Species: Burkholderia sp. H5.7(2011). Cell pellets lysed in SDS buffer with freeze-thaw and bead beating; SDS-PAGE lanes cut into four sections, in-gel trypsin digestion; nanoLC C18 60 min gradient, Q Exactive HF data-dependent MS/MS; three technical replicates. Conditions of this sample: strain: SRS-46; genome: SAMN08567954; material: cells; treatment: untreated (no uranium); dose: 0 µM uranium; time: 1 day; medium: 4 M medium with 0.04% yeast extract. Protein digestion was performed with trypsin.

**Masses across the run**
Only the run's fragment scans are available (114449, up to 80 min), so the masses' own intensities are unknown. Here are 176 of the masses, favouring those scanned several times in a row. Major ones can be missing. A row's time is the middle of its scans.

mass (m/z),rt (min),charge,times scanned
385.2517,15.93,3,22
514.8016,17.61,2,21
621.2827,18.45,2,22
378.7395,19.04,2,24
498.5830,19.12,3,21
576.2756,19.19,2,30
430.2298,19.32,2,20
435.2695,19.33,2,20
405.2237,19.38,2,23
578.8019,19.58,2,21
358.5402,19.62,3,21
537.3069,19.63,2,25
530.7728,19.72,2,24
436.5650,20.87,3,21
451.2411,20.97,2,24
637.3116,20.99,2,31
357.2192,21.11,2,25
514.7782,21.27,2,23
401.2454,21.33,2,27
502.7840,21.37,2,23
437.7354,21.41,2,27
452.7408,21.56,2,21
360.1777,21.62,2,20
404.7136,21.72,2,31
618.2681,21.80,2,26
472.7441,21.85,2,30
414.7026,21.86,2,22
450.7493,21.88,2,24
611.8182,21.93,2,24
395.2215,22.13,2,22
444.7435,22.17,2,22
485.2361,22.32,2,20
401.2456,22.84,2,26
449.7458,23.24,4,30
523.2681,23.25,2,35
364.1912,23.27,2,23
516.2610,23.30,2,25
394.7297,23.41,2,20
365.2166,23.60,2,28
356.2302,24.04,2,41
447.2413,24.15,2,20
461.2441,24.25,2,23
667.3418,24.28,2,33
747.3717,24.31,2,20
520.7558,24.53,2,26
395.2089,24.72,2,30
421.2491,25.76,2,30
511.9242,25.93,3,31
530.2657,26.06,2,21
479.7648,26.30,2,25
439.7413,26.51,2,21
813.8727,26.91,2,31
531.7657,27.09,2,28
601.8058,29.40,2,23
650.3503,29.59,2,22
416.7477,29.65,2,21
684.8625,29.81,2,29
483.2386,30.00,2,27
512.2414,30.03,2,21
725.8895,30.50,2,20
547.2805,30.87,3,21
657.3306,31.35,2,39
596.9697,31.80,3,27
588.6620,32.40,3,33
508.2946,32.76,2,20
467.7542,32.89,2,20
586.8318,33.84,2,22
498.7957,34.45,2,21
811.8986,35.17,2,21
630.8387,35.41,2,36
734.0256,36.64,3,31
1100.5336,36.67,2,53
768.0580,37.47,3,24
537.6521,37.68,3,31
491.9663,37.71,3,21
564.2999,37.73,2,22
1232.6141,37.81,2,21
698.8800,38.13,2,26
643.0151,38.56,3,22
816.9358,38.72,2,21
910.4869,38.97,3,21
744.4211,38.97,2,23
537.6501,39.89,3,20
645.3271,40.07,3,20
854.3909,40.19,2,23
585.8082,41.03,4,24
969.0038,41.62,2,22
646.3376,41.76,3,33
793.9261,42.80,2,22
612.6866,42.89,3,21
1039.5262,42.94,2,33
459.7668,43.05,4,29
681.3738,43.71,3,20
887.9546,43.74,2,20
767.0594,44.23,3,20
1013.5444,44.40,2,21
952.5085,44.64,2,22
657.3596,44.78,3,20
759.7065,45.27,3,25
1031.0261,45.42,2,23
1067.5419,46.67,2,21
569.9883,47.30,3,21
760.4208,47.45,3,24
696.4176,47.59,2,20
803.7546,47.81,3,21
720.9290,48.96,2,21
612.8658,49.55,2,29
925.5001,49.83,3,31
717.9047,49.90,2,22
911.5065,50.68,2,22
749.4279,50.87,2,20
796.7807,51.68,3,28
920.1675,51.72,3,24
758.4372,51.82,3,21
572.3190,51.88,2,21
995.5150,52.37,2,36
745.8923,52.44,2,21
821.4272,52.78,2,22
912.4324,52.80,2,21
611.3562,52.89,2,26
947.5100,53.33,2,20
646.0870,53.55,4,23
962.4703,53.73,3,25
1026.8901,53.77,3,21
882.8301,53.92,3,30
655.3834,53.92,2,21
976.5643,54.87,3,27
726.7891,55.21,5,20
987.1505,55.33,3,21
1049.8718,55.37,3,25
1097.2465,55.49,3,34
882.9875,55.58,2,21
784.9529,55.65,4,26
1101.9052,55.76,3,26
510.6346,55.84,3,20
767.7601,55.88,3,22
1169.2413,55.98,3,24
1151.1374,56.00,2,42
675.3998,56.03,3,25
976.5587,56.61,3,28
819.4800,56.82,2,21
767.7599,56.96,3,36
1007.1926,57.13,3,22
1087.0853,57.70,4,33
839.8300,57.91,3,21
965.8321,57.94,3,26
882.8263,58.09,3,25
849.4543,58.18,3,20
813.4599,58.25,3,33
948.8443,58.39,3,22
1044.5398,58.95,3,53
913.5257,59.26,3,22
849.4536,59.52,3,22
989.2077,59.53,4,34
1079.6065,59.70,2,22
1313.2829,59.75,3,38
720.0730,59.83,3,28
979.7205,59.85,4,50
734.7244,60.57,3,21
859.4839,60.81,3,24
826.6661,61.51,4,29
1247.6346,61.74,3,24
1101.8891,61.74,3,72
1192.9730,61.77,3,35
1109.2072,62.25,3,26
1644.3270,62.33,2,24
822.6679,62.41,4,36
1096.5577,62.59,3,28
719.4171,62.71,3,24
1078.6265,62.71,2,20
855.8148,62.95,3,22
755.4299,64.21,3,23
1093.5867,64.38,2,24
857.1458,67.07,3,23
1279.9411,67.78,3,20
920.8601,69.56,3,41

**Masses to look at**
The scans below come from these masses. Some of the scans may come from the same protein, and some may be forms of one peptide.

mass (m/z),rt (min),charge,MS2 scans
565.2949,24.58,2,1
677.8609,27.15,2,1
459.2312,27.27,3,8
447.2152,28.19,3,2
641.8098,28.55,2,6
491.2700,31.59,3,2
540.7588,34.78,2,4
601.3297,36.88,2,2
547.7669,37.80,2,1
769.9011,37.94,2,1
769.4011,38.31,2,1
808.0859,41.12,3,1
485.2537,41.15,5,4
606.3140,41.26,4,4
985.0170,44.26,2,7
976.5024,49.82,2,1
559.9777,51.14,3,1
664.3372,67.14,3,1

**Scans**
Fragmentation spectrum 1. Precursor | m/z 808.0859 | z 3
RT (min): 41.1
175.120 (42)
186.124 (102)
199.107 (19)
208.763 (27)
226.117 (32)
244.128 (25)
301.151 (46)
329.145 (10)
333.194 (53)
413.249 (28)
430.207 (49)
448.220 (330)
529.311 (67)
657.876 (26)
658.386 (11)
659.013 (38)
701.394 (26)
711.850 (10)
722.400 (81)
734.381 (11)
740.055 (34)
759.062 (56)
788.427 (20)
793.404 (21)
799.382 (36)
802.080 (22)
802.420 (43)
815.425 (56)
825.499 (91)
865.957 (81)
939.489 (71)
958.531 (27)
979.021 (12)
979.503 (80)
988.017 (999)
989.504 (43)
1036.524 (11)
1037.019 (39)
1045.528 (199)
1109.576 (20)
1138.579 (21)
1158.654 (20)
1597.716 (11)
Proposed peptide: FGKDPFTGEERWFPAKPASVR 0.99
Matched peaks:
175.120 (42) [y1]
186.124 (102) [internal GK]
199.107 (19) [unknown]
208.763 (27) [unknown]
226.117 (32) [unknown]
244.128 (25) [internal KD]
301.151 (46) [internal GKD]
329.145 (10) [unknown]
333.194 (53) [b3]
413.249 (28) [y8++]
430.207 (49) [b4-H2O]
448.220 (330) [b4]
529.311 (67) [y5]
657.876 (26) [y11++]
658.386 (11) [unknown]
659.013 (38) [unknown]
701.394 (26) [unknown]
711.850 (10) [unknown]
722.400 (81) [y12++]
734.381 (11) [unknown]
740.055 (34) [y19+++]
759.062 (56) [y20+++]
788.427 (20) [unknown]
793.404 (21) [unknown]
799.382 (36) [b13++]
802.080 (22) [precursor-H2O+++]
802.420 (43) [precursor-H2O+++ isotope]
815.425 (56) [y14++]
825.499 (91) [y8]
865.957 (81) [y15++]
939.489 (71) [y16++]
958.531 (27) [unknown]
979.021 (12) [unknown]
979.503 (80) [y17-NH3++]
988.017 (999) [y17++]
989.504 (43) [unknown]
1036.524 (11) [y18-H2O++]
1037.019 (39) [y18-NH3++]
1045.528 (199) [y18++]
1109.576 (20) [y19++]
1138.579 (21) [unknown]
1158.654 (20) [y10]
1597.716 (11) [unknown]

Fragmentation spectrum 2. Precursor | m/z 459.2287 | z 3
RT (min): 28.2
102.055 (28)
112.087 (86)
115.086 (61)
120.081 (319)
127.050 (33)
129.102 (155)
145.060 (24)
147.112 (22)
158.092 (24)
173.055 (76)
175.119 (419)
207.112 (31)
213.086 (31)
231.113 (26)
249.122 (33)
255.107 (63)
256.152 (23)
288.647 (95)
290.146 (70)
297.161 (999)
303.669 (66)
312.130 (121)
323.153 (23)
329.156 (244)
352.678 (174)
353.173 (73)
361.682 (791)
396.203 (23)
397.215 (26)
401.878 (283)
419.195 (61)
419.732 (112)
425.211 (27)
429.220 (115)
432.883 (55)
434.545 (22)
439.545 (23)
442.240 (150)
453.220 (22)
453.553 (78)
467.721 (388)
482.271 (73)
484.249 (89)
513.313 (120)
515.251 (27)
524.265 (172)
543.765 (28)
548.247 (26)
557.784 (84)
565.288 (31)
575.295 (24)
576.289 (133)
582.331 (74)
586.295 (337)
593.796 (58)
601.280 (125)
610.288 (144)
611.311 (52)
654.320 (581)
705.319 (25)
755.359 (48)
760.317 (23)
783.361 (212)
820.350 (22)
Proposed peptide: GDRLPDEFRDR 0.99
Matched peaks:
102.055 (28) [imm. E]
112.087 (86) [imm. R-NH3]
115.086 (61) [unknown]
120.081 (319) [imm. F]
127.050 (33) [unknown]
129.102 (155) [unknown]
145.060 (24) [a2]
147.112 (22) [unknown]
158.092 (24) [y1-NH3]
173.055 (76) [b2]
175.119 (419) [y1]
207.112 (31) [unknown]
213.086 (31) [internal PD]
231.113 (26) [unknown]
249.122 (33) [unknown]
255.107 (63) [unknown]
256.152 (23) [unknown]
288.647 (95) [y4-NH3++]
290.146 (70) [y2]
297.161 (999) [y4++]
303.669 (66) [unknown]
312.130 (121) [b3-NH3]
323.153 (23) [unknown]
329.156 (244) [b3]
352.678 (174) [y5-H2O++]
353.173 (73) [unknown]
361.682 (791) [y5++]
396.203 (23) [unknown]
397.215 (26) [unknown]
401.878 (283) [y9+++]
419.195 (61) [y6++]
419.732 (112) [unknown]
425.211 (27) [b4-NH3]
429.220 (115) [y3-NH3]
432.883 (55) [unknown]
434.545 (22) [unknown]
439.545 (23) [unknown]
442.240 (150) [b4]
453.220 (22) [precursor-H2O+++]
453.553 (78) [precursor-NH3+++]
467.721 (388) [y7++]
482.271 (73) [internal DRLP]
484.249 (89) [unknown]
513.313 (120) [unknown]
515.251 (27) [unknown]
524.265 (172) [y8++]
543.765 (28) [b9++]
548.247 (26) [internal DEFR]
557.784 (84) [unknown]
565.288 (31) [unknown]
575.295 (24) [unknown]
576.289 (133) [y4-NH3]
582.331 (74) [unknown]
586.295 (337) [unknown]
593.796 (58) [y9-NH3++]
601.280 (125) [b10++]
610.288 (144) [unknown]
611.311 (52) [unknown]
654.320 (581) [b6]
705.319 (25) [unknown]
755.359 (48) [unknown]
760.317 (23) [unknown]
783.361 (212) [b7]
820.350 (22) [y6-NH3]

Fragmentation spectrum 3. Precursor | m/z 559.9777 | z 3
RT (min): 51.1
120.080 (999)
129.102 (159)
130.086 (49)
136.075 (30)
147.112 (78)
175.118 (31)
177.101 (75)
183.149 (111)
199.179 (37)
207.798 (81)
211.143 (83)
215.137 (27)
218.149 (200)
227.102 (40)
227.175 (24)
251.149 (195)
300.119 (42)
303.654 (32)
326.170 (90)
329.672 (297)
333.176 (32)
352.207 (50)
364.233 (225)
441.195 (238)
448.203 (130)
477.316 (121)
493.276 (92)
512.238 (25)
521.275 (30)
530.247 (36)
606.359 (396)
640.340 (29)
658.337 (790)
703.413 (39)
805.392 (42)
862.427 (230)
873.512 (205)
Proposed peptide: LHLIEPLGFPLDDAK 0.99
Matched peaks:
120.080 (999) [imm. F]
129.102 (159) [y1-H2O]
130.086 (49) [y1-NH3]
136.075 (30) [unknown]
147.112 (78) [y1]
175.118 (31) [unknown]
177.101 (75) [unknown]
183.149 (111) [internal PL-CO]
199.179 (37) [internal LI-CO]
207.798 (81) [unknown]
211.143 (83) [internal PL]
215.137 (27) [unknown]
218.149 (200) [y2]
227.102 (40) [internal EP]
227.175 (24) [internal LI]
251.149 (195) [b2]
300.119 (42) [unknown]
303.654 (32) [unknown]
326.170 (90) [internal PLD]
329.672 (297) [y6++]
333.176 (32) [y3]
352.207 (50) [b6++]
364.233 (225) [b3]
441.195 (238) [internal PLDD]
448.203 (130) [y4]
477.316 (121) [b4]
493.276 (92) [internal HLIE]
512.238 (25) [unknown]
521.275 (30) [unknown]
530.247 (36) [unknown]
606.359 (396) [b5]
640.340 (29) [unknown]
658.337 (790) [y6]
703.413 (39) [b6]
805.392 (42) [unknown]
862.427 (230) [y8]
873.512 (205) [b8]

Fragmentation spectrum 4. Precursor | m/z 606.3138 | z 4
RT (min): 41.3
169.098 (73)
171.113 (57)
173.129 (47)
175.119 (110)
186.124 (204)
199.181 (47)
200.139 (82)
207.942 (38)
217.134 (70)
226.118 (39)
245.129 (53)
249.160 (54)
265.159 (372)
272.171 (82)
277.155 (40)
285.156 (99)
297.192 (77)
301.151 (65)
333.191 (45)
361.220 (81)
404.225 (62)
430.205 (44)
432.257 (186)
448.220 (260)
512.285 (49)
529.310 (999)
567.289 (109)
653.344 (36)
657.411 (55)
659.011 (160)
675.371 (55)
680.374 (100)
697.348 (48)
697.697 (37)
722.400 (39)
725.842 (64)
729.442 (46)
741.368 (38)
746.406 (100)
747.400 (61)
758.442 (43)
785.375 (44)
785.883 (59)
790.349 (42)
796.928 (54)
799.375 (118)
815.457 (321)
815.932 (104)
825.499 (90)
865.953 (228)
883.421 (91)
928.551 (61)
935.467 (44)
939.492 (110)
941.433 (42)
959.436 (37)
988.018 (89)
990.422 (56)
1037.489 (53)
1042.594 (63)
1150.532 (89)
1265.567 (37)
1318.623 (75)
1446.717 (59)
Same neutral mass as scan 1, in a different charge state and at about the same time. Shared peaks include that scan's b13++, y1, y5, y8, y12++, y15++, y16++ and y17++.
Proposed peptide: FGKDPFTGEERWFPAKPASVR 0.99
Matched peaks:
169.098 (73) [internal PA]
171.113 (57) [unknown]
173.129 (47) [unknown]
175.119 (110) [y1]
186.124 (204) [internal GK]
199.181 (47) [unknown]
200.139 (82) [internal AK]
207.942 (38) [unknown]
217.134 (70) [internal PF-CO]
226.118 (39) [unknown]
245.129 (53) [internal PF]
249.160 (54) [unknown]
265.159 (372) [y5++]
272.171 (82) [unknown]
277.155 (40) [unknown]
285.156 (99) [unknown]
297.192 (77) [internal PAK]
301.151 (65) [internal GKD]
333.191 (45) [b3]
361.220 (81) [y3]
404.225 (62) [unknown]
430.205 (44) [b4-H2O]
432.257 (186) [y4]
448.220 (260) [b4]
512.285 (49) [y5-NH3]
529.310 (999) [y5]
567.289 (109) [unknown]
653.344 (36) [unknown]
657.411 (55) [y6]
659.011 (160) [y17+++]
675.371 (55) [unknown]
680.374 (100) [unknown]
697.348 (48) [y18+++]
697.697 (37) [unknown]
722.400 (39) [y12++]
725.842 (64) [b12++]
729.442 (46) [unknown]
741.368 (38) [unknown]
746.406 (100) [unknown]
747.400 (61) [unknown]
758.442 (43) [unknown]
785.375 (44) [unknown]
785.883 (59) [unknown]
790.349 (42) [unknown]
796.928 (54) [unknown]
799.375 (118) [b13++]
815.457 (321) [unknown]
815.932 (104) [unknown]
825.499 (90) [y8]
865.953 (228) [y15++]
883.421 (91) [b15++]
928.551 (61) [unknown]
935.467 (44) [unknown]
939.492 (110) [y16++]
941.433 (42) [unknown]
959.436 (37) [unknown]
988.018 (89) [y17++]
990.422 (56) [unknown]
1037.489 (53) [unknown]
1042.594 (63) [unknown]
1150.532 (89) [unknown]
1265.567 (37) [unknown]
1318.623 (75) [unknown]
1446.717 (59) [unknown]
Probably mixed in: VANLGNLGDIVK (2+, m/z 606.85): b2 at 171.11 | b3 at 285.16 | y7 at 758.44 | y9 at 928.55 | y10 at 1042.59

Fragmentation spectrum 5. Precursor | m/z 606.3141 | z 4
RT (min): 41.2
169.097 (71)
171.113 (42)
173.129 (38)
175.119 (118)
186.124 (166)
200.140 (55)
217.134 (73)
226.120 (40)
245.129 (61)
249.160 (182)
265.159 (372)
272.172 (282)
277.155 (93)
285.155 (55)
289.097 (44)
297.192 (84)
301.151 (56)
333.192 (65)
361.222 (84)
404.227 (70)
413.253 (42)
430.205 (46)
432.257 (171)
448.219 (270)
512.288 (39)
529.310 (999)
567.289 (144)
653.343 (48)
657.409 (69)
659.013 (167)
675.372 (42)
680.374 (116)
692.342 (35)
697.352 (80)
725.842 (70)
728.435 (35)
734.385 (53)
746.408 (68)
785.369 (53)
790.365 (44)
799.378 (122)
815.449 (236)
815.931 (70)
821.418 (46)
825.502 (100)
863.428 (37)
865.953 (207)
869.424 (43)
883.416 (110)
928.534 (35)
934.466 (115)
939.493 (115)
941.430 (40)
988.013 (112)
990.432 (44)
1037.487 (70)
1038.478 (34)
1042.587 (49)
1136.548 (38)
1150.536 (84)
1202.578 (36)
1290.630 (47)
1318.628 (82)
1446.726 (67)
The same precursor as scan 4 and at about the same time. Recurring here: scan 4's y5++, y6, y8, y15++, y16++, y17++, y17+++ and y18+++.
Proposed peptide: FGKDPFTGEERWFPAKPASVR 0.99
Matched peaks:
169.097 (71) [internal PA]
171.113 (42) [unknown]
173.129 (38) [unknown]
175.119 (118) [y1]
186.124 (166) [internal GK]
200.140 (55) [internal AK]
217.134 (73) [internal PF-CO]
226.120 (40) [unknown]
245.129 (61) [internal PF]
249.160 (182) [unknown]
265.159 (372) [y5++]
272.172 (282) [unknown]
277.155 (93) [unknown]
285.155 (55) [unknown]
289.097 (44) [unknown]
297.192 (84) [internal PAK]
301.151 (56) [internal GKD]
333.192 (65) [b3]
361.222 (84) [y3]
404.227 (70) [unknown]
413.253 (42) [y8++]
430.205 (46) [b4-H2O]
432.257 (171) [y4]
448.219 (270) [b4]
512.288 (39) [y5-NH3]
529.310 (999) [y5]
567.289 (144) [unknown]
653.343 (48) [unknown]
657.409 (69) [y6]
659.013 (167) [y17+++]
675.372 (42) [unknown]
680.374 (116) [unknown]
692.342 (35) [b6]
697.352 (80) [y18+++]
725.842 (70) [b12++]
728.435 (35) [unknown]
734.385 (53) [unknown]
746.408 (68) [unknown]
785.369 (53) [unknown]
790.365 (44) [b13-H2O++]
799.378 (122) [b13++]
815.449 (236) [unknown]
815.931 (70) [unknown]
821.418 (46) [unknown]
825.502 (100) [y8]
863.428 (37) [unknown]
865.953 (207) [y15++]
869.424 (43) [unknown]
883.416 (110) [b15++]
928.534 (35) [unknown]
934.466 (115) [unknown]
939.493 (115) [y16++]
941.430 (40) [unknown]
988.013 (112) [y17++]
990.432 (44) [unknown]
1037.487 (70) [unknown]
1038.478 (34) [unknown]
1042.587 (49) [unknown]
1136.548 (38) [unknown]
1150.536 (84) [unknown]
1202.578 (36) [unknown]
1290.630 (47) [unknown]
1318.628 (82) [unknown]
1446.726 (67) [unknown]

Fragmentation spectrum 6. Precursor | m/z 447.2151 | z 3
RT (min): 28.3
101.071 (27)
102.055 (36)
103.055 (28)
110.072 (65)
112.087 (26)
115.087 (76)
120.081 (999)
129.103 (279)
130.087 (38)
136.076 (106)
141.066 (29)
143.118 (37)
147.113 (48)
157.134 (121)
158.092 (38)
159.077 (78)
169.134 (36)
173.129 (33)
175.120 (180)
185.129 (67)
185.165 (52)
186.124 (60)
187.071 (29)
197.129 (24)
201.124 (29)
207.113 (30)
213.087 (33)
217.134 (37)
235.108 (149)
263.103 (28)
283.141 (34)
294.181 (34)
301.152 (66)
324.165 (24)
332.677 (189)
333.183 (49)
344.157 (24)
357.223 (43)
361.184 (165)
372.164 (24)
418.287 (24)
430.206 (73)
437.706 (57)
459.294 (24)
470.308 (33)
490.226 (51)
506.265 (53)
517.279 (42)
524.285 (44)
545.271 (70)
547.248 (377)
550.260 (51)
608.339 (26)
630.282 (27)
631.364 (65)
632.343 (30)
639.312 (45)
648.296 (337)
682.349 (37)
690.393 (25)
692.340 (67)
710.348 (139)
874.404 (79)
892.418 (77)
Proposed peptide: FGKDPFTGEE[+57.0215]R 0.75; alternatively other 0.25
Matched peaks:
101.071 (27) [unknown]
102.055 (36) [imm. E]
103.055 (28) [unknown]
110.072 (65) [unknown]
112.087 (26) [imm. R-NH3]
115.087 (76) [unknown]
120.081 (999) [imm. F]
129.103 (279) [unknown]
130.087 (38) [unknown]
136.076 (106) [unknown]
141.066 (29) [internal TG-H2O]
143.118 (37) [unknown]
147.113 (48) [unknown]
157.134 (121) [unknown]
158.092 (38) [y1-NH3]
159.077 (78) [internal TG]
169.134 (36) [unknown]
173.129 (33) [unknown]
175.120 (180) [y1]
185.129 (67) [unknown]
185.165 (52) [unknown]
186.124 (60) [internal GK]
187.071 (29) [internal GE]
197.129 (24) [unknown]
201.124 (29) [unknown]
207.113 (30) [unknown]
213.087 (33) [internal DP]
217.134 (37) [unknown]
235.108 (149) [unknown]
263.103 (28) [unknown]
283.141 (34) [unknown]
294.181 (34) [unknown]
301.152 (66) [internal GKD]
324.165 (24) [unknown]
332.677 (189) [unknown]
333.183 (49) [unknown]
344.157 (24) [y2-NH3]
357.223 (43) [unknown]
361.184 (165) [y2]
372.164 (24) [unknown]
418.287 (24) [unknown]
430.206 (73) [b4-H2O]
437.706 (57) [y7-H2O++]
459.294 (24) [unknown]
470.308 (33) [unknown]
490.226 (51) [y3]
506.265 (53) [unknown]
517.279 (42) [a5]
524.285 (44) [unknown]
545.271 (70) [b5]
547.248 (377) [y4]
550.260 (51) [unknown]
608.339 (26) [unknown]
630.282 (27) [y5-H2O]
631.364 (65) [unknown]
632.343 (30) [unknown]
639.312 (45) [unknown]
648.296 (337) [y5]
682.349 (37) [unknown]
690.393 (25) [unknown]
692.340 (67) [b6]
710.348 (139) [unknown]
874.404 (79) [y7-H2O]
892.418 (77) [y7]

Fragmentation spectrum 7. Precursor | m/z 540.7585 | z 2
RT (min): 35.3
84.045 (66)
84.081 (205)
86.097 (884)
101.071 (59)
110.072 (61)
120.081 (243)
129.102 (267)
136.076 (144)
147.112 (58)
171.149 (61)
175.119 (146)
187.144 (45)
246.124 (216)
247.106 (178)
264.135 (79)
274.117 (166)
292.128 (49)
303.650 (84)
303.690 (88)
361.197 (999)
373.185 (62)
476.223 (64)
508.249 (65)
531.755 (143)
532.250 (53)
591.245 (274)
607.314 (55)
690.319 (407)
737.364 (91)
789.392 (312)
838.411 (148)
Proposed peptide: QYVVDDWR 0.99
Matched peaks:
84.045 (66) [imm. Q-NH3]
84.081 (205) [unknown]
86.097 (884) [unknown]
101.071 (59) [a1]
110.072 (61) [unknown]
120.081 (243) [unknown]
129.102 (267) [unknown]
136.076 (144) [imm. Y]
147.112 (58) [unknown]
171.149 (61) [unknown]
175.119 (146) [y1]
187.144 (45) [unknown]
246.124 (216) [unknown]
247.106 (178) [unknown]
264.135 (79) [a2]
274.117 (166) [b2-H2O]
292.128 (49) [b2]
303.650 (84) [unknown]
303.690 (88) [unknown]
361.197 (999) [y2]
373.185 (62) [b3-H2O]
476.223 (64) [y3]
508.249 (65) [unknown]
531.755 (143) [precursor-H2O++]
532.250 (53) [unknown]
591.245 (274) [y4]
607.314 (55) [unknown]
690.319 (407) [y5]
737.364 (91) [unknown]
789.392 (312) [y6]
838.411 (148) [unknown]

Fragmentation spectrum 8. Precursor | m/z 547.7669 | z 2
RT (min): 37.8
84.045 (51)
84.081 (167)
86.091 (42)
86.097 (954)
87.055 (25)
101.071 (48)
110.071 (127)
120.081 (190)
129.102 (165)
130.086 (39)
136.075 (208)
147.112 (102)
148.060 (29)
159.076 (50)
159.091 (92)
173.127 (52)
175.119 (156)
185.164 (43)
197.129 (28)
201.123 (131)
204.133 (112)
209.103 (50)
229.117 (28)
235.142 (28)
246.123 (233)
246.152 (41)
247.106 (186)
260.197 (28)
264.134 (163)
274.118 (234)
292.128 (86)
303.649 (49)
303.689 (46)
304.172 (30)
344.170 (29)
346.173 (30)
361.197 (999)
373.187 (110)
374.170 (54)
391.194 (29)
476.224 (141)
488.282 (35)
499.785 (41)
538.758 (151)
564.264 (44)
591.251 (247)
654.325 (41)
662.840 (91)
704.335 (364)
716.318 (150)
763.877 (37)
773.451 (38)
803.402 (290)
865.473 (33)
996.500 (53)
Proposed peptide: QYVIDDWR 0.99
Matched peaks:
84.045 (51) [imm. Q-NH3]
84.081 (167) [unknown]
86.091 (42) [unknown]
86.097 (954) [imm. L/I]
87.055 (25) [unknown]
101.071 (48) [a1]
110.071 (127) [unknown]
120.081 (190) [unknown]
129.102 (165) [unknown]
130.086 (39) [unknown]
136.075 (208) [imm. Y]
147.112 (102) [unknown]
148.060 (29) [unknown]
159.076 (50) [unknown]
159.091 (92) [imm. W]
173.127 (52) [unknown]
175.119 (156) [y1]
185.164 (43) [unknown]
197.129 (28) [unknown]
201.123 (131) [internal ID-CO]
204.133 (112) [unknown]
209.103 (50) [unknown]
229.117 (28) [internal ID]
235.142 (28) [unknown]
246.123 (233) [unknown]
246.152 (41) [unknown]
247.106 (186) [unknown]
260.197 (28) [unknown]
264.134 (163) [a2]
274.118 (234) [b2-H2O]
292.128 (86) [b2]
303.649 (49) [unknown]
303.689 (46) [unknown]
304.172 (30) [unknown]
344.170 (29) [y2-NH3]
346.173 (30) [unknown]
361.197 (999) [y2]
373.187 (110) [b3-H2O]
374.170 (54) [b3-NH3]
391.194 (29) [b3]
476.224 (141) [y3]
488.282 (35) [unknown]
499.785 (41) [unknown]
538.758 (151) [precursor-H2O++]
564.264 (44) [unknown]
591.251 (247) [y4]
654.325 (41) [unknown]
662.840 (91) [unknown]
704.335 (364) [y5]
716.318 (150) [b6-H2O]
763.877 (37) [unknown]
773.451 (38) [unknown]
803.402 (290) [y6]
865.473 (33) [unknown]
996.500 (53) [unknown]

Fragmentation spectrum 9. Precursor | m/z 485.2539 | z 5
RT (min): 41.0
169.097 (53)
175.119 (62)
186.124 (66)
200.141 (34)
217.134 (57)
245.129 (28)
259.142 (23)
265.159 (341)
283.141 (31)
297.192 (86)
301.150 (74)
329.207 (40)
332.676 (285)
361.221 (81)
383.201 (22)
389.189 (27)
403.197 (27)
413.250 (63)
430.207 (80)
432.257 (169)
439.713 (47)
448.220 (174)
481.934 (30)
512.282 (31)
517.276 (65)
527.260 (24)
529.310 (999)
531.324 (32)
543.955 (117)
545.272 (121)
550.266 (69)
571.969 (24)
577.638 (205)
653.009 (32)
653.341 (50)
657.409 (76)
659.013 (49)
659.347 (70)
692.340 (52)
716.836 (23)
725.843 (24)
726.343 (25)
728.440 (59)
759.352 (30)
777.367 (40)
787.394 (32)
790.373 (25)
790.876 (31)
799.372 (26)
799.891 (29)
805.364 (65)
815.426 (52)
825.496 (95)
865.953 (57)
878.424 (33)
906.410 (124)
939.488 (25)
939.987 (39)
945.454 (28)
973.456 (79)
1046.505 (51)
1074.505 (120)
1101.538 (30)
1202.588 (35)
Same neutral mass as scan 1, in a different charge state and at about the same time. The peaks in common include scan 1's b13++, y1, y5, y8, y8++, y14++, y15++ and y16++.
Proposed peptide: FGKDPFTGEERWFPAKPASVR 0.99
Matched peaks:
169.097 (53) [internal PA]
175.119 (62) [y1]
186.124 (66) [internal GK]
200.141 (34) [internal AK]
217.134 (57) [internal PF-CO]
245.129 (28) [internal PF]
259.142 (23) [unknown]
265.159 (341) [y5++]
283.141 (31) [unknown]
297.192 (86) [internal PAK]
301.150 (74) [internal GKD]
329.207 (40) [y6++]
332.676 (285) [unknown]
361.221 (81) [y3]
383.201 (22) [unknown]
389.189 (27) [unknown]
403.197 (27) [internal PFTG]
413.250 (63) [y8++]
430.207 (80) [b4-H2O]
432.257 (169) [y4]
439.713 (47) [unknown]
448.220 (174) [b4]
481.934 (30) [y12+++]
512.282 (31) [y5-NH3]
517.276 (65) [a5]
527.260 (24) [b5-H2O]
529.310 (999) [y5]
531.324 (32) [unknown]
543.955 (117) [y14+++]
545.272 (121) [b5]
550.266 (69) [unknown]
571.969 (24) [unknown]
577.638 (205) [y15+++]
653.009 (32) [unknown]
653.341 (50) [unknown]
657.409 (76) [y6]
659.013 (49) [y17+++]
659.347 (70) [y17+++ isotope]
692.340 (52) [b6]
716.836 (23) [b12-H2O++]
725.843 (24) [b12++]
726.343 (25) [b12++ isotope]
728.440 (59) [y7]
759.352 (30) [unknown]
777.367 (40) [unknown]
787.394 (32) [unknown]
790.373 (25) [b13-H2O++]
790.876 (31) [b13-H2O++ isotope]
799.372 (26) [b13++]
799.891 (29) [unknown]
805.364 (65) [unknown]
815.426 (52) [y14++]
825.496 (95) [y8]
865.953 (57) [y15++]
878.424 (33) [unknown]
906.410 (124) [unknown]
939.488 (25) [y16++]
939.987 (39) [y16++ isotope]
945.454 (28) [unknown]
973.456 (79) [unknown]
1046.505 (51) [unknown]
1074.505 (120) [unknown]
1101.538 (30) [unknown]
1202.588 (35) [unknown]

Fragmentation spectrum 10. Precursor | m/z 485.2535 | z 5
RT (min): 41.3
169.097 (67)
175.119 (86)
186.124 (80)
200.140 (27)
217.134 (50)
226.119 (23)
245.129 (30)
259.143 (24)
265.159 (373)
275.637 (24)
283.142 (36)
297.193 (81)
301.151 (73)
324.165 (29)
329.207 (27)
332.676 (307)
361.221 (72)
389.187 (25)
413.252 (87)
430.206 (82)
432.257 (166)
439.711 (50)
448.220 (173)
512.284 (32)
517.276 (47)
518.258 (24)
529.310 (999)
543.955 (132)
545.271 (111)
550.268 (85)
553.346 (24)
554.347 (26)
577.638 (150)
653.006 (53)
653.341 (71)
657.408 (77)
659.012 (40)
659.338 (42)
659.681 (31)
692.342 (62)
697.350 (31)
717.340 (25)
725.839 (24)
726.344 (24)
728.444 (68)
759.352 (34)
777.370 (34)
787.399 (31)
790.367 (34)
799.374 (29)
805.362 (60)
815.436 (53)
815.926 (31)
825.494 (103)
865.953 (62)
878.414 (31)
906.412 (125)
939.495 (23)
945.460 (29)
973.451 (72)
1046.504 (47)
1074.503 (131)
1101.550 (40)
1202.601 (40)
The same precursor as scan 9 and at about the same time. Recurring here: scan 9's y8, y8++, y14++, y14+++, y15++, y15+++, y16++ and y17+++.
Proposed peptide: FGKDPFTGEERWFPAKPASVR 0.99
Matched peaks:
169.097 (67) [internal PA]
175.119 (86) [y1]
186.124 (80) [internal GK]
200.140 (27) [internal AK]
217.134 (50) [internal PF-CO]
226.119 (23) [unknown]
245.129 (30) [internal PF]
259.143 (24) [unknown]
265.159 (373) [y5++]
275.637 (24) [unknown]
283.142 (36) [unknown]
297.193 (81) [internal PAK]
301.151 (73) [internal GKD]
324.165 (29) [unknown]
329.207 (27) [y6++]
332.676 (307) [unknown]
361.221 (72) [y3]
389.187 (25) [unknown]
413.252 (87) [y8++]
430.206 (82) [b4-H2O]
432.257 (166) [y4]
439.711 (50) [unknown]
448.220 (173) [b4]
512.284 (32) [y5-NH3]
517.276 (47) [a5]
518.258 (24) [unknown]
529.310 (999) [y5]
543.955 (132) [y14+++]
545.271 (111) [b5]
550.268 (85) [unknown]
553.346 (24) [unknown]
554.347 (26) [unknown]
577.638 (150) [y15+++]
653.006 (53) [unknown]
653.341 (71) [unknown]
657.408 (77) [y6]
659.012 (40) [y17+++]
659.338 (42) [unknown]
659.681 (31) [unknown]
692.342 (62) [b6]
697.350 (31) [y18+++]
717.340 (25) [unknown]
725.839 (24) [b12++]
726.344 (24) [b12++ isotope]
728.444 (68) [y7]
759.352 (34) [unknown]
777.370 (34) [unknown]
787.399 (31) [unknown]
790.367 (34) [b13-H2O++]
799.374 (29) [b13++]
805.362 (60) [unknown]
815.436 (53) [y14++]
815.926 (31) [unknown]
825.494 (103) [y8]
865.953 (62) [y15++]
878.414 (31) [unknown]
906.412 (125) [unknown]
939.495 (23) [y16++]
945.460 (29) [unknown]
973.451 (72) [unknown]
1046.504 (47) [unknown]
1074.503 (131) [unknown]
1101.550 (40) [unknown]
1202.601 (40) [unknown]

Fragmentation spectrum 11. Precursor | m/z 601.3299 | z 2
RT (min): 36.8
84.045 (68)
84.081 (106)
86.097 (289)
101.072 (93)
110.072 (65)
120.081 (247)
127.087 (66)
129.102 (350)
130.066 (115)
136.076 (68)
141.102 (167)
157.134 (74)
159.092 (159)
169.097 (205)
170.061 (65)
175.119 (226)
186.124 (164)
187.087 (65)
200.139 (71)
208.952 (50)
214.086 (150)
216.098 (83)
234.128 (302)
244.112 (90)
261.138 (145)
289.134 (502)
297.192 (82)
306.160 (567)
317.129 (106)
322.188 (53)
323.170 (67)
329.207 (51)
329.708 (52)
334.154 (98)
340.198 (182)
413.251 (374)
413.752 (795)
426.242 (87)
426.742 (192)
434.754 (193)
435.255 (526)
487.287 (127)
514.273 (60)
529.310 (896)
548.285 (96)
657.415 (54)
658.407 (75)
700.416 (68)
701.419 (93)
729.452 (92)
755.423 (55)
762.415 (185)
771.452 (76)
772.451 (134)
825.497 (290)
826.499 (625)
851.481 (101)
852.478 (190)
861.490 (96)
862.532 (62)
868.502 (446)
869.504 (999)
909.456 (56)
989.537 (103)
Proposed peptide: WFPAK[+43.0058]PASVR 0.80; alternatively other 0.20
Matched peaks:
84.045 (68) [unknown]
84.081 (106) [unknown]
86.097 (289) [unknown]
101.072 (93) [unknown]
110.072 (65) [unknown]
120.081 (247) [imm. F]
127.087 (66) [unknown]
129.102 (350) [unknown]
130.066 (115) [unknown]
136.076 (68) [unknown]
141.102 (167) [unknown]
157.134 (74) [unknown]
159.092 (159) [imm. W]
169.097 (205) [unknown]
170.061 (65) [unknown]
175.119 (226) [y1]
186.124 (164) [unknown]
187.087 (65) [unknown]
200.139 (71) [unknown]
208.952 (50) [unknown]
214.086 (150) [unknown]
216.098 (83) [unknown]
234.128 (302) [unknown]
244.112 (90) [unknown]
261.138 (145) [unknown]
289.134 (502) [unknown]
297.192 (82) [unknown]
306.160 (567) [a2]
317.129 (106) [unknown]
322.188 (53) [unknown]
323.170 (67) [unknown]
329.207 (51) [unknown]
329.708 (52) [unknown]
334.154 (98) [b2]
340.198 (182) [internal PAK[+43.0058]]
413.251 (374) [unknown]
413.752 (795) [unknown]
426.242 (87) [y8-NH3++]
426.742 (192) [unknown]
434.754 (193) [y8++]
435.255 (526) [unknown]
487.287 (127) [unknown]
514.273 (60) [b9++]
529.310 (896) [y5]
548.285 (96) [unknown]
657.415 (54) [unknown]
658.407 (75) [unknown]
700.416 (68) [y6]
701.419 (93) [unknown]
729.452 (92) [unknown]
755.423 (55) [unknown]
762.415 (185) [unknown]
771.452 (76) [y7]
772.451 (134) [unknown]
825.497 (290) [unknown]
826.499 (625) [unknown]
851.481 (101) [y8-NH3]
852.478 (190) [unknown]
861.490 (96) [unknown]
862.532 (62) [unknown]
868.502 (446) [y8]
869.504 (999) [unknown]
909.456 (56) [unknown]
989.537 (103) [unknown]

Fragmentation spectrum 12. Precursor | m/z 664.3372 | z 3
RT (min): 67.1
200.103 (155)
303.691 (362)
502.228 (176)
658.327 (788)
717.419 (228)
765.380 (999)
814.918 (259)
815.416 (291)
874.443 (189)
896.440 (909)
Proposed peptide: QAYVGLDSDRFGTLTLGR and a sodium ion in place of a proton (+21.982 Da), position not fixed by the fragments 0.40; alternatively other 0.60
Matched peaks:
200.103 (155) [b2]
303.691 (362) [unknown]
502.228 (176) [b5-NH3]
658.327 (788) [precursor-H2O+++]
717.419 (228) [y7]
765.380 (999) [y14++]
814.918 (259) [y15++]
815.416 (291) [y15++ isotope]
874.443 (189) [unknown]
896.440 (909) [y16++]

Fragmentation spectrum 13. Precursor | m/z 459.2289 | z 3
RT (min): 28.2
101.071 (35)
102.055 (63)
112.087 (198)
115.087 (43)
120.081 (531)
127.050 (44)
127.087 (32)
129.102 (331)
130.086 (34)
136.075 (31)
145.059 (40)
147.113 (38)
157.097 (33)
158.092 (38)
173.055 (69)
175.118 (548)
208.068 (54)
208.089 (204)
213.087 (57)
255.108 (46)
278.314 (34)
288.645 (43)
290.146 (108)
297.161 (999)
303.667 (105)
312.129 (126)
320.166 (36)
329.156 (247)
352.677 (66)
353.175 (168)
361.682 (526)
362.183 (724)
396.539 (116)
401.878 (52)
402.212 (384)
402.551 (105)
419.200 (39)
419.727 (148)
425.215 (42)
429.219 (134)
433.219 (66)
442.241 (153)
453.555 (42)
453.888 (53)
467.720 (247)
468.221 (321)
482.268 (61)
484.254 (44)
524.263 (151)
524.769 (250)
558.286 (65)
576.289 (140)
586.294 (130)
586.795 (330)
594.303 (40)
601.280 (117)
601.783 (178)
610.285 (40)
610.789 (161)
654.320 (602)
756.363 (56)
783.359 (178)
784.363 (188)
The same precursor as scan 2 and at about the same time. Shared peaks include that scan's y1, y2, y4++, y5++, y6++, y7++, y8++ and y9+++.
Proposed peptide: GDRLPDEFRDR 0.99
Matched peaks:
101.071 (35) [unknown]
102.055 (63) [imm. E]
112.087 (198) [imm. R-NH3]
115.087 (43) [unknown]
120.081 (531) [imm. F]
127.050 (44) [unknown]
127.087 (32) [unknown]
129.102 (331) [unknown]
130.086 (34) [unknown]
136.075 (31) [unknown]
145.059 (40) [a2]
147.113 (38) [unknown]
157.097 (33) [unknown]
158.092 (38) [y1-NH3]
173.055 (69) [b2]
175.118 (548) [y1]
208.068 (54) [unknown]
208.089 (204) [unknown]
213.087 (57) [internal PD]
255.108 (46) [unknown]
278.314 (34) [unknown]
288.645 (43) [y4-NH3++]
290.146 (108) [y2]
297.161 (999) [y4++]
303.667 (105) [unknown]
312.129 (126) [b3-NH3]
320.166 (36) [unknown]
329.156 (247) [b3]
352.677 (66) [y5-H2O++]
353.175 (168) [unknown]
361.682 (526) [y5++]
362.183 (724) [unknown]
396.539 (116) [unknown]
401.878 (52) [y9+++]
402.212 (384) [unknown]
402.551 (105) [unknown]
419.200 (39) [y6++]
419.727 (148) [unknown]
425.215 (42) [b4-NH3]
429.219 (134) [y3-NH3]
433.219 (66) [internal EFR]
442.241 (153) [b4]
453.555 (42) [precursor-NH3+++]
453.888 (53) [precursor-NH3+++ isotope]
467.720 (247) [y7++]
468.221 (321) [unknown]
482.268 (61) [internal DRLP]
484.254 (44) [unknown]
524.263 (151) [y8++]
524.769 (250) [unknown]
558.286 (65) [unknown]
576.289 (140) [y4-NH3]
586.294 (130) [unknown]
586.795 (330) [unknown]
594.303 (40) [unknown]
601.280 (117) [b10++]
601.783 (178) [unknown]
610.285 (40) [unknown]
610.789 (161) [unknown]
654.320 (602) [b6]
756.363 (56) [unknown]
783.359 (178) [b7]
784.363 (188) [unknown]

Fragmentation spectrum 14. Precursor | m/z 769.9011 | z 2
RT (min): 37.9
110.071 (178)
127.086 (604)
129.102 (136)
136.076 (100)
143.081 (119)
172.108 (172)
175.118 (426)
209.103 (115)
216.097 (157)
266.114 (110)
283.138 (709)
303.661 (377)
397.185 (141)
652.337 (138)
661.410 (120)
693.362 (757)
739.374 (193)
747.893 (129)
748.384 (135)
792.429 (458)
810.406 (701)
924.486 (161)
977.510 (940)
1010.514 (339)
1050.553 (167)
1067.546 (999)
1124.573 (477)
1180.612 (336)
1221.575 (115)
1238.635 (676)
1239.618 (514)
Proposed peptide: AASQIGSIASGTFTAR via the M+1 peak 0.45; alternatively AASQLGSIASGTFTAR via the M+1 peak 0.45; alternatively AASQ[+0.9840]IGSIASGTFTAR 0.05
Matched peaks for the leading candidate:
110.071 (178) [unknown]
127.086 (604) [unknown]
129.102 (136) [unknown]
136.076 (100) [unknown]
143.081 (119) [b2]
172.108 (172) [unknown]
175.118 (426) [y1]
209.103 (115) [unknown]
216.097 (157) [internal ASG]
266.114 (110) [unknown]
283.138 (709) [unknown]
303.661 (377) [unknown]
397.185 (141) [unknown]
652.337 (138) [y6]
661.410 (120) [unknown]
693.362 (757) [unknown]
739.374 (193) [y7]
747.893 (129) [unknown]
748.384 (135) [unknown]
792.429 (458) [unknown]
810.406 (701) [y8]
924.486 (161) [unknown]
977.510 (940) [unknown]
1010.514 (339) [y10]
1050.553 (167) [unknown]
1067.546 (999) [y11]
1124.573 (477) [unknown]
1180.612 (336) [y12]
1221.575 (115) [unknown]
1238.635 (676) [unknown]
1239.618 (514) [unknown]

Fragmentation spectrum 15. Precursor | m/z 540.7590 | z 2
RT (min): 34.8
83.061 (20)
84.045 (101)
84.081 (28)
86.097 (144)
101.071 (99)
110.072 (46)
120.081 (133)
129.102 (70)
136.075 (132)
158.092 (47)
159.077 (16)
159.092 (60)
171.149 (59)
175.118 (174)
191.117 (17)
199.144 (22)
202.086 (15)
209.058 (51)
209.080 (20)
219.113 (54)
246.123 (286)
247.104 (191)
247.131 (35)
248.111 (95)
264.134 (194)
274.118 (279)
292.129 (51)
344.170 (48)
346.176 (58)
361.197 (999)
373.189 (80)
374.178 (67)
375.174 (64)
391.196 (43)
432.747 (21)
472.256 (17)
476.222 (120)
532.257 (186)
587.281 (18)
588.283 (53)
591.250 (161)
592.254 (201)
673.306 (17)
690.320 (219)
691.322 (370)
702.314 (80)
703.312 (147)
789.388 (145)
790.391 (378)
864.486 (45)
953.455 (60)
Same precursor as scan 7. The peaks in common include that scan's b2, y1, y2, y3, y4, y5 and y6.
Proposed peptide: QYVVDDWR 0.99
Matched peaks:
83.061 (20) [unknown]
84.045 (101) [imm. Q-NH3]
84.081 (28) [unknown]
86.097 (144) [unknown]
101.071 (99) [a1]
110.072 (46) [unknown]
120.081 (133) [unknown]
129.102 (70) [unknown]
136.075 (132) [imm. Y]
158.092 (47) [y1-NH3]
159.077 (16) [unknown]
159.092 (60) [imm. W]
171.149 (59) [internal VV-CO]
175.118 (174) [y1]
191.117 (17) [unknown]
199.144 (22) [internal VV]
202.086 (15) [unknown]
209.058 (51) [unknown]
209.080 (20) [unknown]
219.113 (54) [unknown]
246.123 (286) [unknown]
247.104 (191) [unknown]
247.131 (35) [unknown]
248.111 (95) [unknown]
264.134 (194) [a2]
274.118 (279) [b2-H2O]
292.129 (51) [b2]
344.170 (48) [y2-NH3]
346.176 (58) [unknown]
361.197 (999) [y2]
373.189 (80) [b3-H2O]
374.178 (67) [unknown]
375.174 (64) [unknown]
391.196 (43) [b3]
432.747 (21) [unknown]
472.256 (17) [b4-H2O]
476.222 (120) [y3]
532.257 (186) [unknown]
587.281 (18) [b5-H2O]
588.283 (53) [unknown]
591.250 (161) [y4]
592.254 (201) [unknown]
673.306 (17) [unknown]
690.320 (219) [y5]
691.322 (370) [unknown]
702.314 (80) [b6-H2O]
703.312 (147) [unknown]
789.388 (145) [y6]
790.391 (378) [unknown]
864.486 (45) [unknown]
953.455 (60) [unknown]

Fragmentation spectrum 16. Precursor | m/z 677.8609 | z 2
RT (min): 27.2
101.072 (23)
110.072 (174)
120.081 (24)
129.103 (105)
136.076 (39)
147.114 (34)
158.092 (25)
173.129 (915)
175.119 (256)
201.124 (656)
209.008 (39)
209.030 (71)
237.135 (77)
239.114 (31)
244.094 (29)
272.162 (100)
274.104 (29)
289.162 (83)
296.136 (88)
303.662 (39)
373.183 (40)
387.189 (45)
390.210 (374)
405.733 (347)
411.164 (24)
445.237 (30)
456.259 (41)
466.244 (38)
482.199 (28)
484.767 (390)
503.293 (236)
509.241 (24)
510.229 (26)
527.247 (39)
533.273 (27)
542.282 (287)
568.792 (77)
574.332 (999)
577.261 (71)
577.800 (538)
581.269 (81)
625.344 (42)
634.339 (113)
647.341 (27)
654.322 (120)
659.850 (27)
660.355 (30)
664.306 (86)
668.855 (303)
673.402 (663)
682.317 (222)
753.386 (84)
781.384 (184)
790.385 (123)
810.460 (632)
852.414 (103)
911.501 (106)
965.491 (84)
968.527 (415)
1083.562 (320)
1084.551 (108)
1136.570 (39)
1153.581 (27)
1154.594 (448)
Proposed peptide: SLADGTHVAITNR 0.99
Matched peaks:
101.072 (23) [unknown]
110.072 (174) [imm. H]
120.081 (24) [unknown]
129.103 (105) [unknown]
136.076 (39) [unknown]
147.114 (34) [unknown]
158.092 (25) [y1-NH3]
173.129 (915) [a2]
175.119 (256) [y1]
201.124 (656) [b2]
209.008 (39) [unknown]
209.030 (71) [unknown]
237.135 (77) [internal HV]
239.114 (31) [internal TH]
244.094 (29) [internal ADG]
272.162 (100) [b3]
274.104 (29) [internal DGT]
289.162 (83) [y2]
296.136 (88) [internal GTH]
303.662 (39) [unknown]
373.183 (40) [y3-NH3]
387.189 (45) [b4]
390.210 (374) [y3]
405.733 (347) [y7++]
411.164 (24) [internal DGTH]
445.237 (30) [unknown]
456.259 (41) [y8++]
466.244 (38) [unknown]
482.199 (28) [unknown]
484.767 (390) [y9++]
503.293 (236) [y4]
509.241 (24) [unknown]
510.229 (26) [unknown]
527.247 (39) [b6-H2O]
533.273 (27) [y10-H2O++]
542.282 (287) [y10++]
568.792 (77) [y11-H2O++]
574.332 (999) [y5]
577.261 (71) [unknown]
577.800 (538) [y11++]
581.269 (81) [unknown]
625.344 (42) [y12-H2O++]
634.339 (113) [y12++]
647.341 (27) [unknown]
654.322 (120) [a7]
659.850 (27) [unknown]
660.355 (30) [unknown]
664.306 (86) [b7-H2O]
668.855 (303) [precursor-H2O++]
673.402 (663) [y6]
682.317 (222) [b7]
753.386 (84) [a8]
781.384 (184) [b8]
790.385 (123) [unknown]
810.460 (632) [y7]
852.414 (103) [b9]
911.501 (106) [y8]
965.491 (84) [unknown]
968.527 (415) [y9]
1083.562 (320) [y10]
1084.551 (108) [unknown]
1136.570 (39) [y11-H2O]
1153.581 (27) [unknown]
1154.594 (448) [y11]

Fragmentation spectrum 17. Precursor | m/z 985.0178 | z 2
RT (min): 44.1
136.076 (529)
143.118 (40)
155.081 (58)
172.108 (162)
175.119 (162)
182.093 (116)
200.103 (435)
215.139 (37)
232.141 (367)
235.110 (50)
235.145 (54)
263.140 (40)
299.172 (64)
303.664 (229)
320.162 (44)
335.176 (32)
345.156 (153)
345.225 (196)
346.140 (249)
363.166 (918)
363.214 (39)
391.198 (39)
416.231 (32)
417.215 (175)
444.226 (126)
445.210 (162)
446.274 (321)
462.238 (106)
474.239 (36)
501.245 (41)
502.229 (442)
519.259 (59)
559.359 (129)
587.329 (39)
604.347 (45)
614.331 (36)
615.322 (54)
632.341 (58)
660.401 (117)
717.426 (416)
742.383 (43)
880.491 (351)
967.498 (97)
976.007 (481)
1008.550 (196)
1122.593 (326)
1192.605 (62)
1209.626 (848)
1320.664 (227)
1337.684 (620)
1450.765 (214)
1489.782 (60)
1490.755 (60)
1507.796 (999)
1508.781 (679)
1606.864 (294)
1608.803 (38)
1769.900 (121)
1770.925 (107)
Proposed peptide: QAYVGLDSDRFGTLTLGR 0.99
Matched peaks:
136.076 (529) [imm. Y]
143.118 (40) [unknown]
155.081 (58) [unknown]
172.108 (162) [a2]
175.119 (162) [y1]
182.093 (116) [b2-H2O]
200.103 (435) [b2]
215.139 (37) [internal TL]
232.141 (367) [y2]
235.110 (50) [internal AY]
235.145 (54) [internal YV-CO]
263.140 (40) [internal YV]
299.172 (64) [unknown]
303.664 (229) [unknown]
320.162 (44) [internal YVG]
335.176 (32) [a3]
345.156 (153) [b3-H2O]
345.225 (196) [y3]
346.140 (249) [b3-NH3]
363.166 (918) [b3]
363.214 (39) [unknown]
391.198 (39) [internal AYVG]
416.231 (32) [unknown]
417.215 (175) [unknown]
444.226 (126) [b4-H2O]
445.210 (162) [b4-NH3]
446.274 (321) [y4]
462.238 (106) [b4]
474.239 (36) [unknown]
501.245 (41) [b5-H2O]
502.229 (442) [b5-NH3]
519.259 (59) [b5]
559.359 (129) [y5]
587.329 (39) [unknown]
604.347 (45) [a6]
614.331 (36) [b6-H2O]
615.322 (54) [b6-NH3]
632.341 (58) [b6]
660.401 (117) [y6]
717.426 (416) [y7]
742.383 (43) [unknown]
880.491 (351) [unknown]
967.498 (97) [unknown]
976.007 (481) [precursor-H2O++]
1008.550 (196) [unknown]
1122.593 (326) [unknown]
1192.605 (62) [unknown]
1209.626 (848) [unknown]
1320.664 (227) [y12-NH3]
1337.684 (620) [y12]
1450.765 (214) [y13]
1489.782 (60) [y14-H2O]
1490.755 (60) [y14-NH3]
1507.796 (999) [y14]
1508.781 (679) [unknown]
1606.864 (294) [y15]
1608.803 (38) [unknown]
1769.900 (121) [unknown]
1770.925 (107) [unknown]

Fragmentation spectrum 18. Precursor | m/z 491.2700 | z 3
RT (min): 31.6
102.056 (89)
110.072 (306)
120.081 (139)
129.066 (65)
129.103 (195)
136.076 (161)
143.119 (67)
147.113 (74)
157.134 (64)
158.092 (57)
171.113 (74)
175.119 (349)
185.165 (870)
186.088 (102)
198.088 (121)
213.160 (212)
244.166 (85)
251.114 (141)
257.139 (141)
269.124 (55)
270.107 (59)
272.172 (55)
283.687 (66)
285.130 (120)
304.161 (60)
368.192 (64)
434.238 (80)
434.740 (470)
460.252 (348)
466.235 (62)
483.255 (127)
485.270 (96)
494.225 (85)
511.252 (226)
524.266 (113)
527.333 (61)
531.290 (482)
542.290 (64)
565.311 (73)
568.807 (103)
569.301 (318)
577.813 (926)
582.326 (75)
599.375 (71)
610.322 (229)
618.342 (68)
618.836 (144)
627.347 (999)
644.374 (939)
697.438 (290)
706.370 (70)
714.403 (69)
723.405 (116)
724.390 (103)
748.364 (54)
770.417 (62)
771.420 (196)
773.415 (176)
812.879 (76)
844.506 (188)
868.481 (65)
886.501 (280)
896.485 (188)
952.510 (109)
Proposed peptide: no confident match

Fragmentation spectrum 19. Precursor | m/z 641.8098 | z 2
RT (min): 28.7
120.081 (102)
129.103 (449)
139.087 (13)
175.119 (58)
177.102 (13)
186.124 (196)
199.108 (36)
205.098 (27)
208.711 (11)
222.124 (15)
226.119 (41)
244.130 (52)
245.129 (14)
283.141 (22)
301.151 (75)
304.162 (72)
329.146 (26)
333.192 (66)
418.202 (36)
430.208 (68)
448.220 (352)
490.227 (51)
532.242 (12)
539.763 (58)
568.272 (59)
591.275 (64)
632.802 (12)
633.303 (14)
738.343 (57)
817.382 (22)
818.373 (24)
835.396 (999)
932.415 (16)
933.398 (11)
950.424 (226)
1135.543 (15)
Against scan 4, the neutral mass is about 1139.62 Da lighter. The peaks in common include scan 4's b3, b4 and y1. Shifted by that mass, divided by the ion's charge: that scan's y17++ to 418.20 (y7++ here).
Proposed peptide: FGKDPFTGEER 0.99
Matched peaks:
120.081 (102) [imm. F]
129.103 (449) [unknown]
139.087 (13) [unknown]
175.119 (58) [y1]
177.102 (13) [a2]
186.124 (196) [internal GK]
199.108 (36) [unknown]
205.098 (27) [b2]
208.711 (11) [unknown]
222.124 (15) [unknown]
226.119 (41) [unknown]
244.130 (52) [internal KD]
245.129 (14) [internal PF]
283.141 (22) [unknown]
301.151 (75) [internal GKD]
304.162 (72) [y2]
329.146 (26) [unknown]
333.192 (66) [b3]
418.202 (36) [y7++]
430.208 (68) [b4-H2O]
448.220 (352) [b4]
490.227 (51) [y4]
532.242 (12) [internal PFTGE]
539.763 (58) [y9++]
568.272 (59) [y10++]
591.275 (64) [y5]
632.802 (12) [precursor-H2O++]
633.303 (14) [precursor-H2O++ isotope]
738.343 (57) [y6]
817.382 (22) [y7-H2O]
818.373 (24) [y7-NH3]
835.396 (999) [y7]
932.415 (16) [y8-H2O]
933.398 (11) [y8-NH3]
950.424 (226) [y8]
1135.543 (15) [y10]

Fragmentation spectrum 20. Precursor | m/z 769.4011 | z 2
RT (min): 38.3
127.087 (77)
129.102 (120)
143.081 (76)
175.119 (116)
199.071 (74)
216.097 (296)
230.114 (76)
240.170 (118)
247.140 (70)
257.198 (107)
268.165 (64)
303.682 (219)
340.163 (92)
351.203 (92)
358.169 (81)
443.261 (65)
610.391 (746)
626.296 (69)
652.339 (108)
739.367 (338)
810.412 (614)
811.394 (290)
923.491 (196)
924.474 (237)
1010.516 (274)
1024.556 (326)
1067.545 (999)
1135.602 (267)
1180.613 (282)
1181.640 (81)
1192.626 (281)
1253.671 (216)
Proposed peptide: AASQIGSIASGTFTAR 0.50; alternatively AASQLGSIASGTFTAR 0.50
Leucine and isoleucine cannot be told apart here.
Matched peaks for the leading candidate:
127.087 (77) [unknown]
129.102 (120) [unknown]
143.081 (76) [b2]
175.119 (116) [y1]
199.071 (74) [unknown]
216.097 (296) [internal SQ]
230.114 (76) [b3]
240.170 (118) [unknown]
247.140 (70) [unknown]
257.198 (107) [unknown]
268.165 (64) [unknown]
303.682 (219) [unknown]
340.163 (92) [b4-H2O]
351.203 (92) [unknown]
358.169 (81) [b4]
443.261 (65) [unknown]
610.391 (746) [unknown]
626.296 (69) [unknown]
652.339 (108) [y6]
739.367 (338) [y7]
810.412 (614) [y8]
811.394 (290) [unknown]
923.491 (196) [y9]
924.474 (237) [unknown]
1010.516 (274) [y10]
1024.556 (326) [unknown]
1067.545 (999) [y11]
1135.602 (267) [unknown]
1180.613 (282) [y12]
1181.640 (81) [unknown]
1192.626 (281) [unknown]
1253.671 (216) [unknown]

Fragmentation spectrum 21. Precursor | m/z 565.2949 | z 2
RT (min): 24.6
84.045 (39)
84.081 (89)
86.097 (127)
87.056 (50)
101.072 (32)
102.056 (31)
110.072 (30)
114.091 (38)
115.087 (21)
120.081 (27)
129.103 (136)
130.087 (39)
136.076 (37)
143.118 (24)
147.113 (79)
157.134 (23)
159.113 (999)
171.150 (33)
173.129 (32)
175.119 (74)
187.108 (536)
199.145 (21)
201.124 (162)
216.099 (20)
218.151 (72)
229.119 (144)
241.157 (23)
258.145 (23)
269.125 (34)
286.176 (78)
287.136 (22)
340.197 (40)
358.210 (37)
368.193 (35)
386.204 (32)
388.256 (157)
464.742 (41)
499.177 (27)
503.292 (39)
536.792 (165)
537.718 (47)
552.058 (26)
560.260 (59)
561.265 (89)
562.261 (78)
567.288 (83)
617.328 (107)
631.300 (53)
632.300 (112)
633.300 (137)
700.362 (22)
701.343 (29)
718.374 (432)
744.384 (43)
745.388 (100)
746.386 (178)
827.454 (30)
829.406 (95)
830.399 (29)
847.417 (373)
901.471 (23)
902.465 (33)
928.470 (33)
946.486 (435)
Proposed peptide: no reliable match

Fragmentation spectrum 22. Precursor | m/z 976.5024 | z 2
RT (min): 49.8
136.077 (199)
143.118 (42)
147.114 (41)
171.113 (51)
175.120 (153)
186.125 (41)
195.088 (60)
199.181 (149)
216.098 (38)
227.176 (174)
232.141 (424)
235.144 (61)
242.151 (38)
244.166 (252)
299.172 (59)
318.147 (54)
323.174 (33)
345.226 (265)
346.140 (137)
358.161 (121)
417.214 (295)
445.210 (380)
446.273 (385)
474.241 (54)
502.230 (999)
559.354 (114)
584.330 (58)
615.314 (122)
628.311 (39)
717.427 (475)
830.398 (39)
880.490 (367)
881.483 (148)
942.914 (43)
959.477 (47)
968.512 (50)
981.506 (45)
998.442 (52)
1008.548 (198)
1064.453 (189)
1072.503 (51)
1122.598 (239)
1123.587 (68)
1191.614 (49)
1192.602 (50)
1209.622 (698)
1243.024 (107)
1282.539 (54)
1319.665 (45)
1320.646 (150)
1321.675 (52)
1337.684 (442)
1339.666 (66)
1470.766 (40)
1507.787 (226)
Compared with scan 17, the neutral mass is about 17.03 Da lighter. The peaks in common include scan 17's y1, y2, y3, y4, y5, y7, y12 and y14. Shifted by that mass: that scan's b3 to 346.14, b4 to 445.21, b5 to 502.23, b6 to 615.31.
Proposed peptide: [-17.0265]-QAYVGLDSDRFGTLTLGR 0.99
Matched peaks:
136.077 (199) [imm. Y]
143.118 (42) [internal GL-CO]
147.114 (41) [unknown]
171.113 (51) [internal GL]
175.120 (153) [y1]
186.125 (41) [unknown]
195.088 (60) [unknown]
199.181 (149) [unknown]
216.098 (38) [unknown]
227.176 (174) [unknown]
232.141 (424) [y2]
235.144 (61) [unknown]
242.151 (38) [unknown]
244.166 (252) [unknown]
299.172 (59) [unknown]
318.147 (54) [a3]
323.174 (33) [unknown]
345.226 (265) [y3]
346.140 (137) [b3]
358.161 (121) [unknown]
417.214 (295) [a4]
445.210 (380) [b4]
446.273 (385) [y4]
474.241 (54) [unknown]
502.230 (999) [b5]
559.354 (114) [y5]
584.330 (58) [unknown]
615.314 (122) [b6]
628.311 (39) [unknown]
717.427 (475) [y7]
830.398 (39) [unknown]
880.490 (367) [unknown]
881.483 (148) [unknown]
942.914 (43) [unknown]
959.477 (47) [unknown]
968.512 (50) [unknown]
981.506 (45) [unknown]
998.442 (52) [unknown]
1008.548 (198) [unknown]
1064.453 (189) [unknown]
1072.503 (51) [unknown]
1122.598 (239) [unknown]
1123.587 (68) [unknown]
1191.614 (49) [unknown]
1192.602 (50) [unknown]
1209.622 (698) [unknown]
1243.024 (107) [unknown]
1282.539 (54) [unknown]
1319.665 (45) [y12-H2O]
1320.646 (150) [y12-NH3]
1321.675 (52) [unknown]
1337.684 (442) [y12]
1339.666 (66) [unknown]
1470.766 (40) [unknown]
1507.787 (226) [y14]

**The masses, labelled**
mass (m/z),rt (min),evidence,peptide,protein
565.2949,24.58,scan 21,unassigned,-
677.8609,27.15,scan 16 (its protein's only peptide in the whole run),SLADGTHVAITNR,40-residue YVTN family beta-propeller repeat protein (A0A0J5WHG9) (rests on one peptide)
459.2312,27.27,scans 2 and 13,GDRLPDEFRDR,Integral membrane protein-like protein (A0A2S8IUA6)
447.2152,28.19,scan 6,FGKDPFTGEE[+57.0215]R (uncertain),"DNA-binding protein (A0A118VFC0), if the peptide is right"
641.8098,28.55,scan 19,FGKDPFTGEER,DNA-binding protein (A0A118VFC0)
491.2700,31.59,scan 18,unassigned,-
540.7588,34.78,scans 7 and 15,QYVVDDWR,a variant or close relative of Integral membrane protein-like protein (A0A2S8IUA6)
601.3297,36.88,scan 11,WFPAK[+43.0058]PASVR (uncertain),"DNA-binding protein (A0A118VFC0), if the peptide is right"
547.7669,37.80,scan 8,QYVIDDWR,Integral membrane protein-like protein (A0A2S8IUA6)
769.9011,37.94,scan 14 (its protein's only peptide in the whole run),AASQIGSIASGTFTAR via the M+1 peak (I or L uncertain),Membrane protein (A0A0J5X264) (rests on one peptide)
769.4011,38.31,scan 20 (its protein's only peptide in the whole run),AASQIGSIASGTFTAR (I or L uncertain),Membrane protein (A0A0J5X264) (rests on one peptide)
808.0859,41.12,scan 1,FGKDPFTGEERWFPAKPASVR,DNA-binding protein (A0A118VFC0)
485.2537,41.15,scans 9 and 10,FGKDPFTGEERWFPAKPASVR,DNA-binding protein (A0A118VFC0)
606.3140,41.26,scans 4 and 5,FGKDPFTGEERWFPAKPASVR,DNA-binding protein (A0A118VFC0)
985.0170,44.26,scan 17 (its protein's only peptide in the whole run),QAYVGLDSDRFGTLTLGR,Porin (A0AAE8NFB8) (rests on one peptide)
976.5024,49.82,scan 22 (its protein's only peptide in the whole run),[-17.0265]-QAYVGLDSDRFGTLTLGR,Porin (A0AAE8NFB8) (rests on one peptide)
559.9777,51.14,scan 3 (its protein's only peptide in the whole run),LHLIEPLGFPLDDAK,trmL (rests on one peptide)
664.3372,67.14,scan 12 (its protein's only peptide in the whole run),QAYVGLDSDRFGTLTLGR with a sodium ion in place of a proton (+21.982 Da) (unlocalised) (only a guess),"Porin (A0AAE8NFB8), if the peptide is right (rests on one peptide)"

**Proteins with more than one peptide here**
- Scans 1, 4, 5, 9, 10 and 19: 2 peptides of DNA-binding protein (BGV66_02630, A0A118VFC0, Burkholderia ubonensis). These scans cover residues 113-133 of its 147 residues. Scans 6 and 11 may belong here too.
- Scans 2, 7, 8, 13 and 15: 3 peptides of Integral membrane protein-like protein (C5615_13945, A0A2S8IUA6, Burkholderia cepacia) or of its close relatives.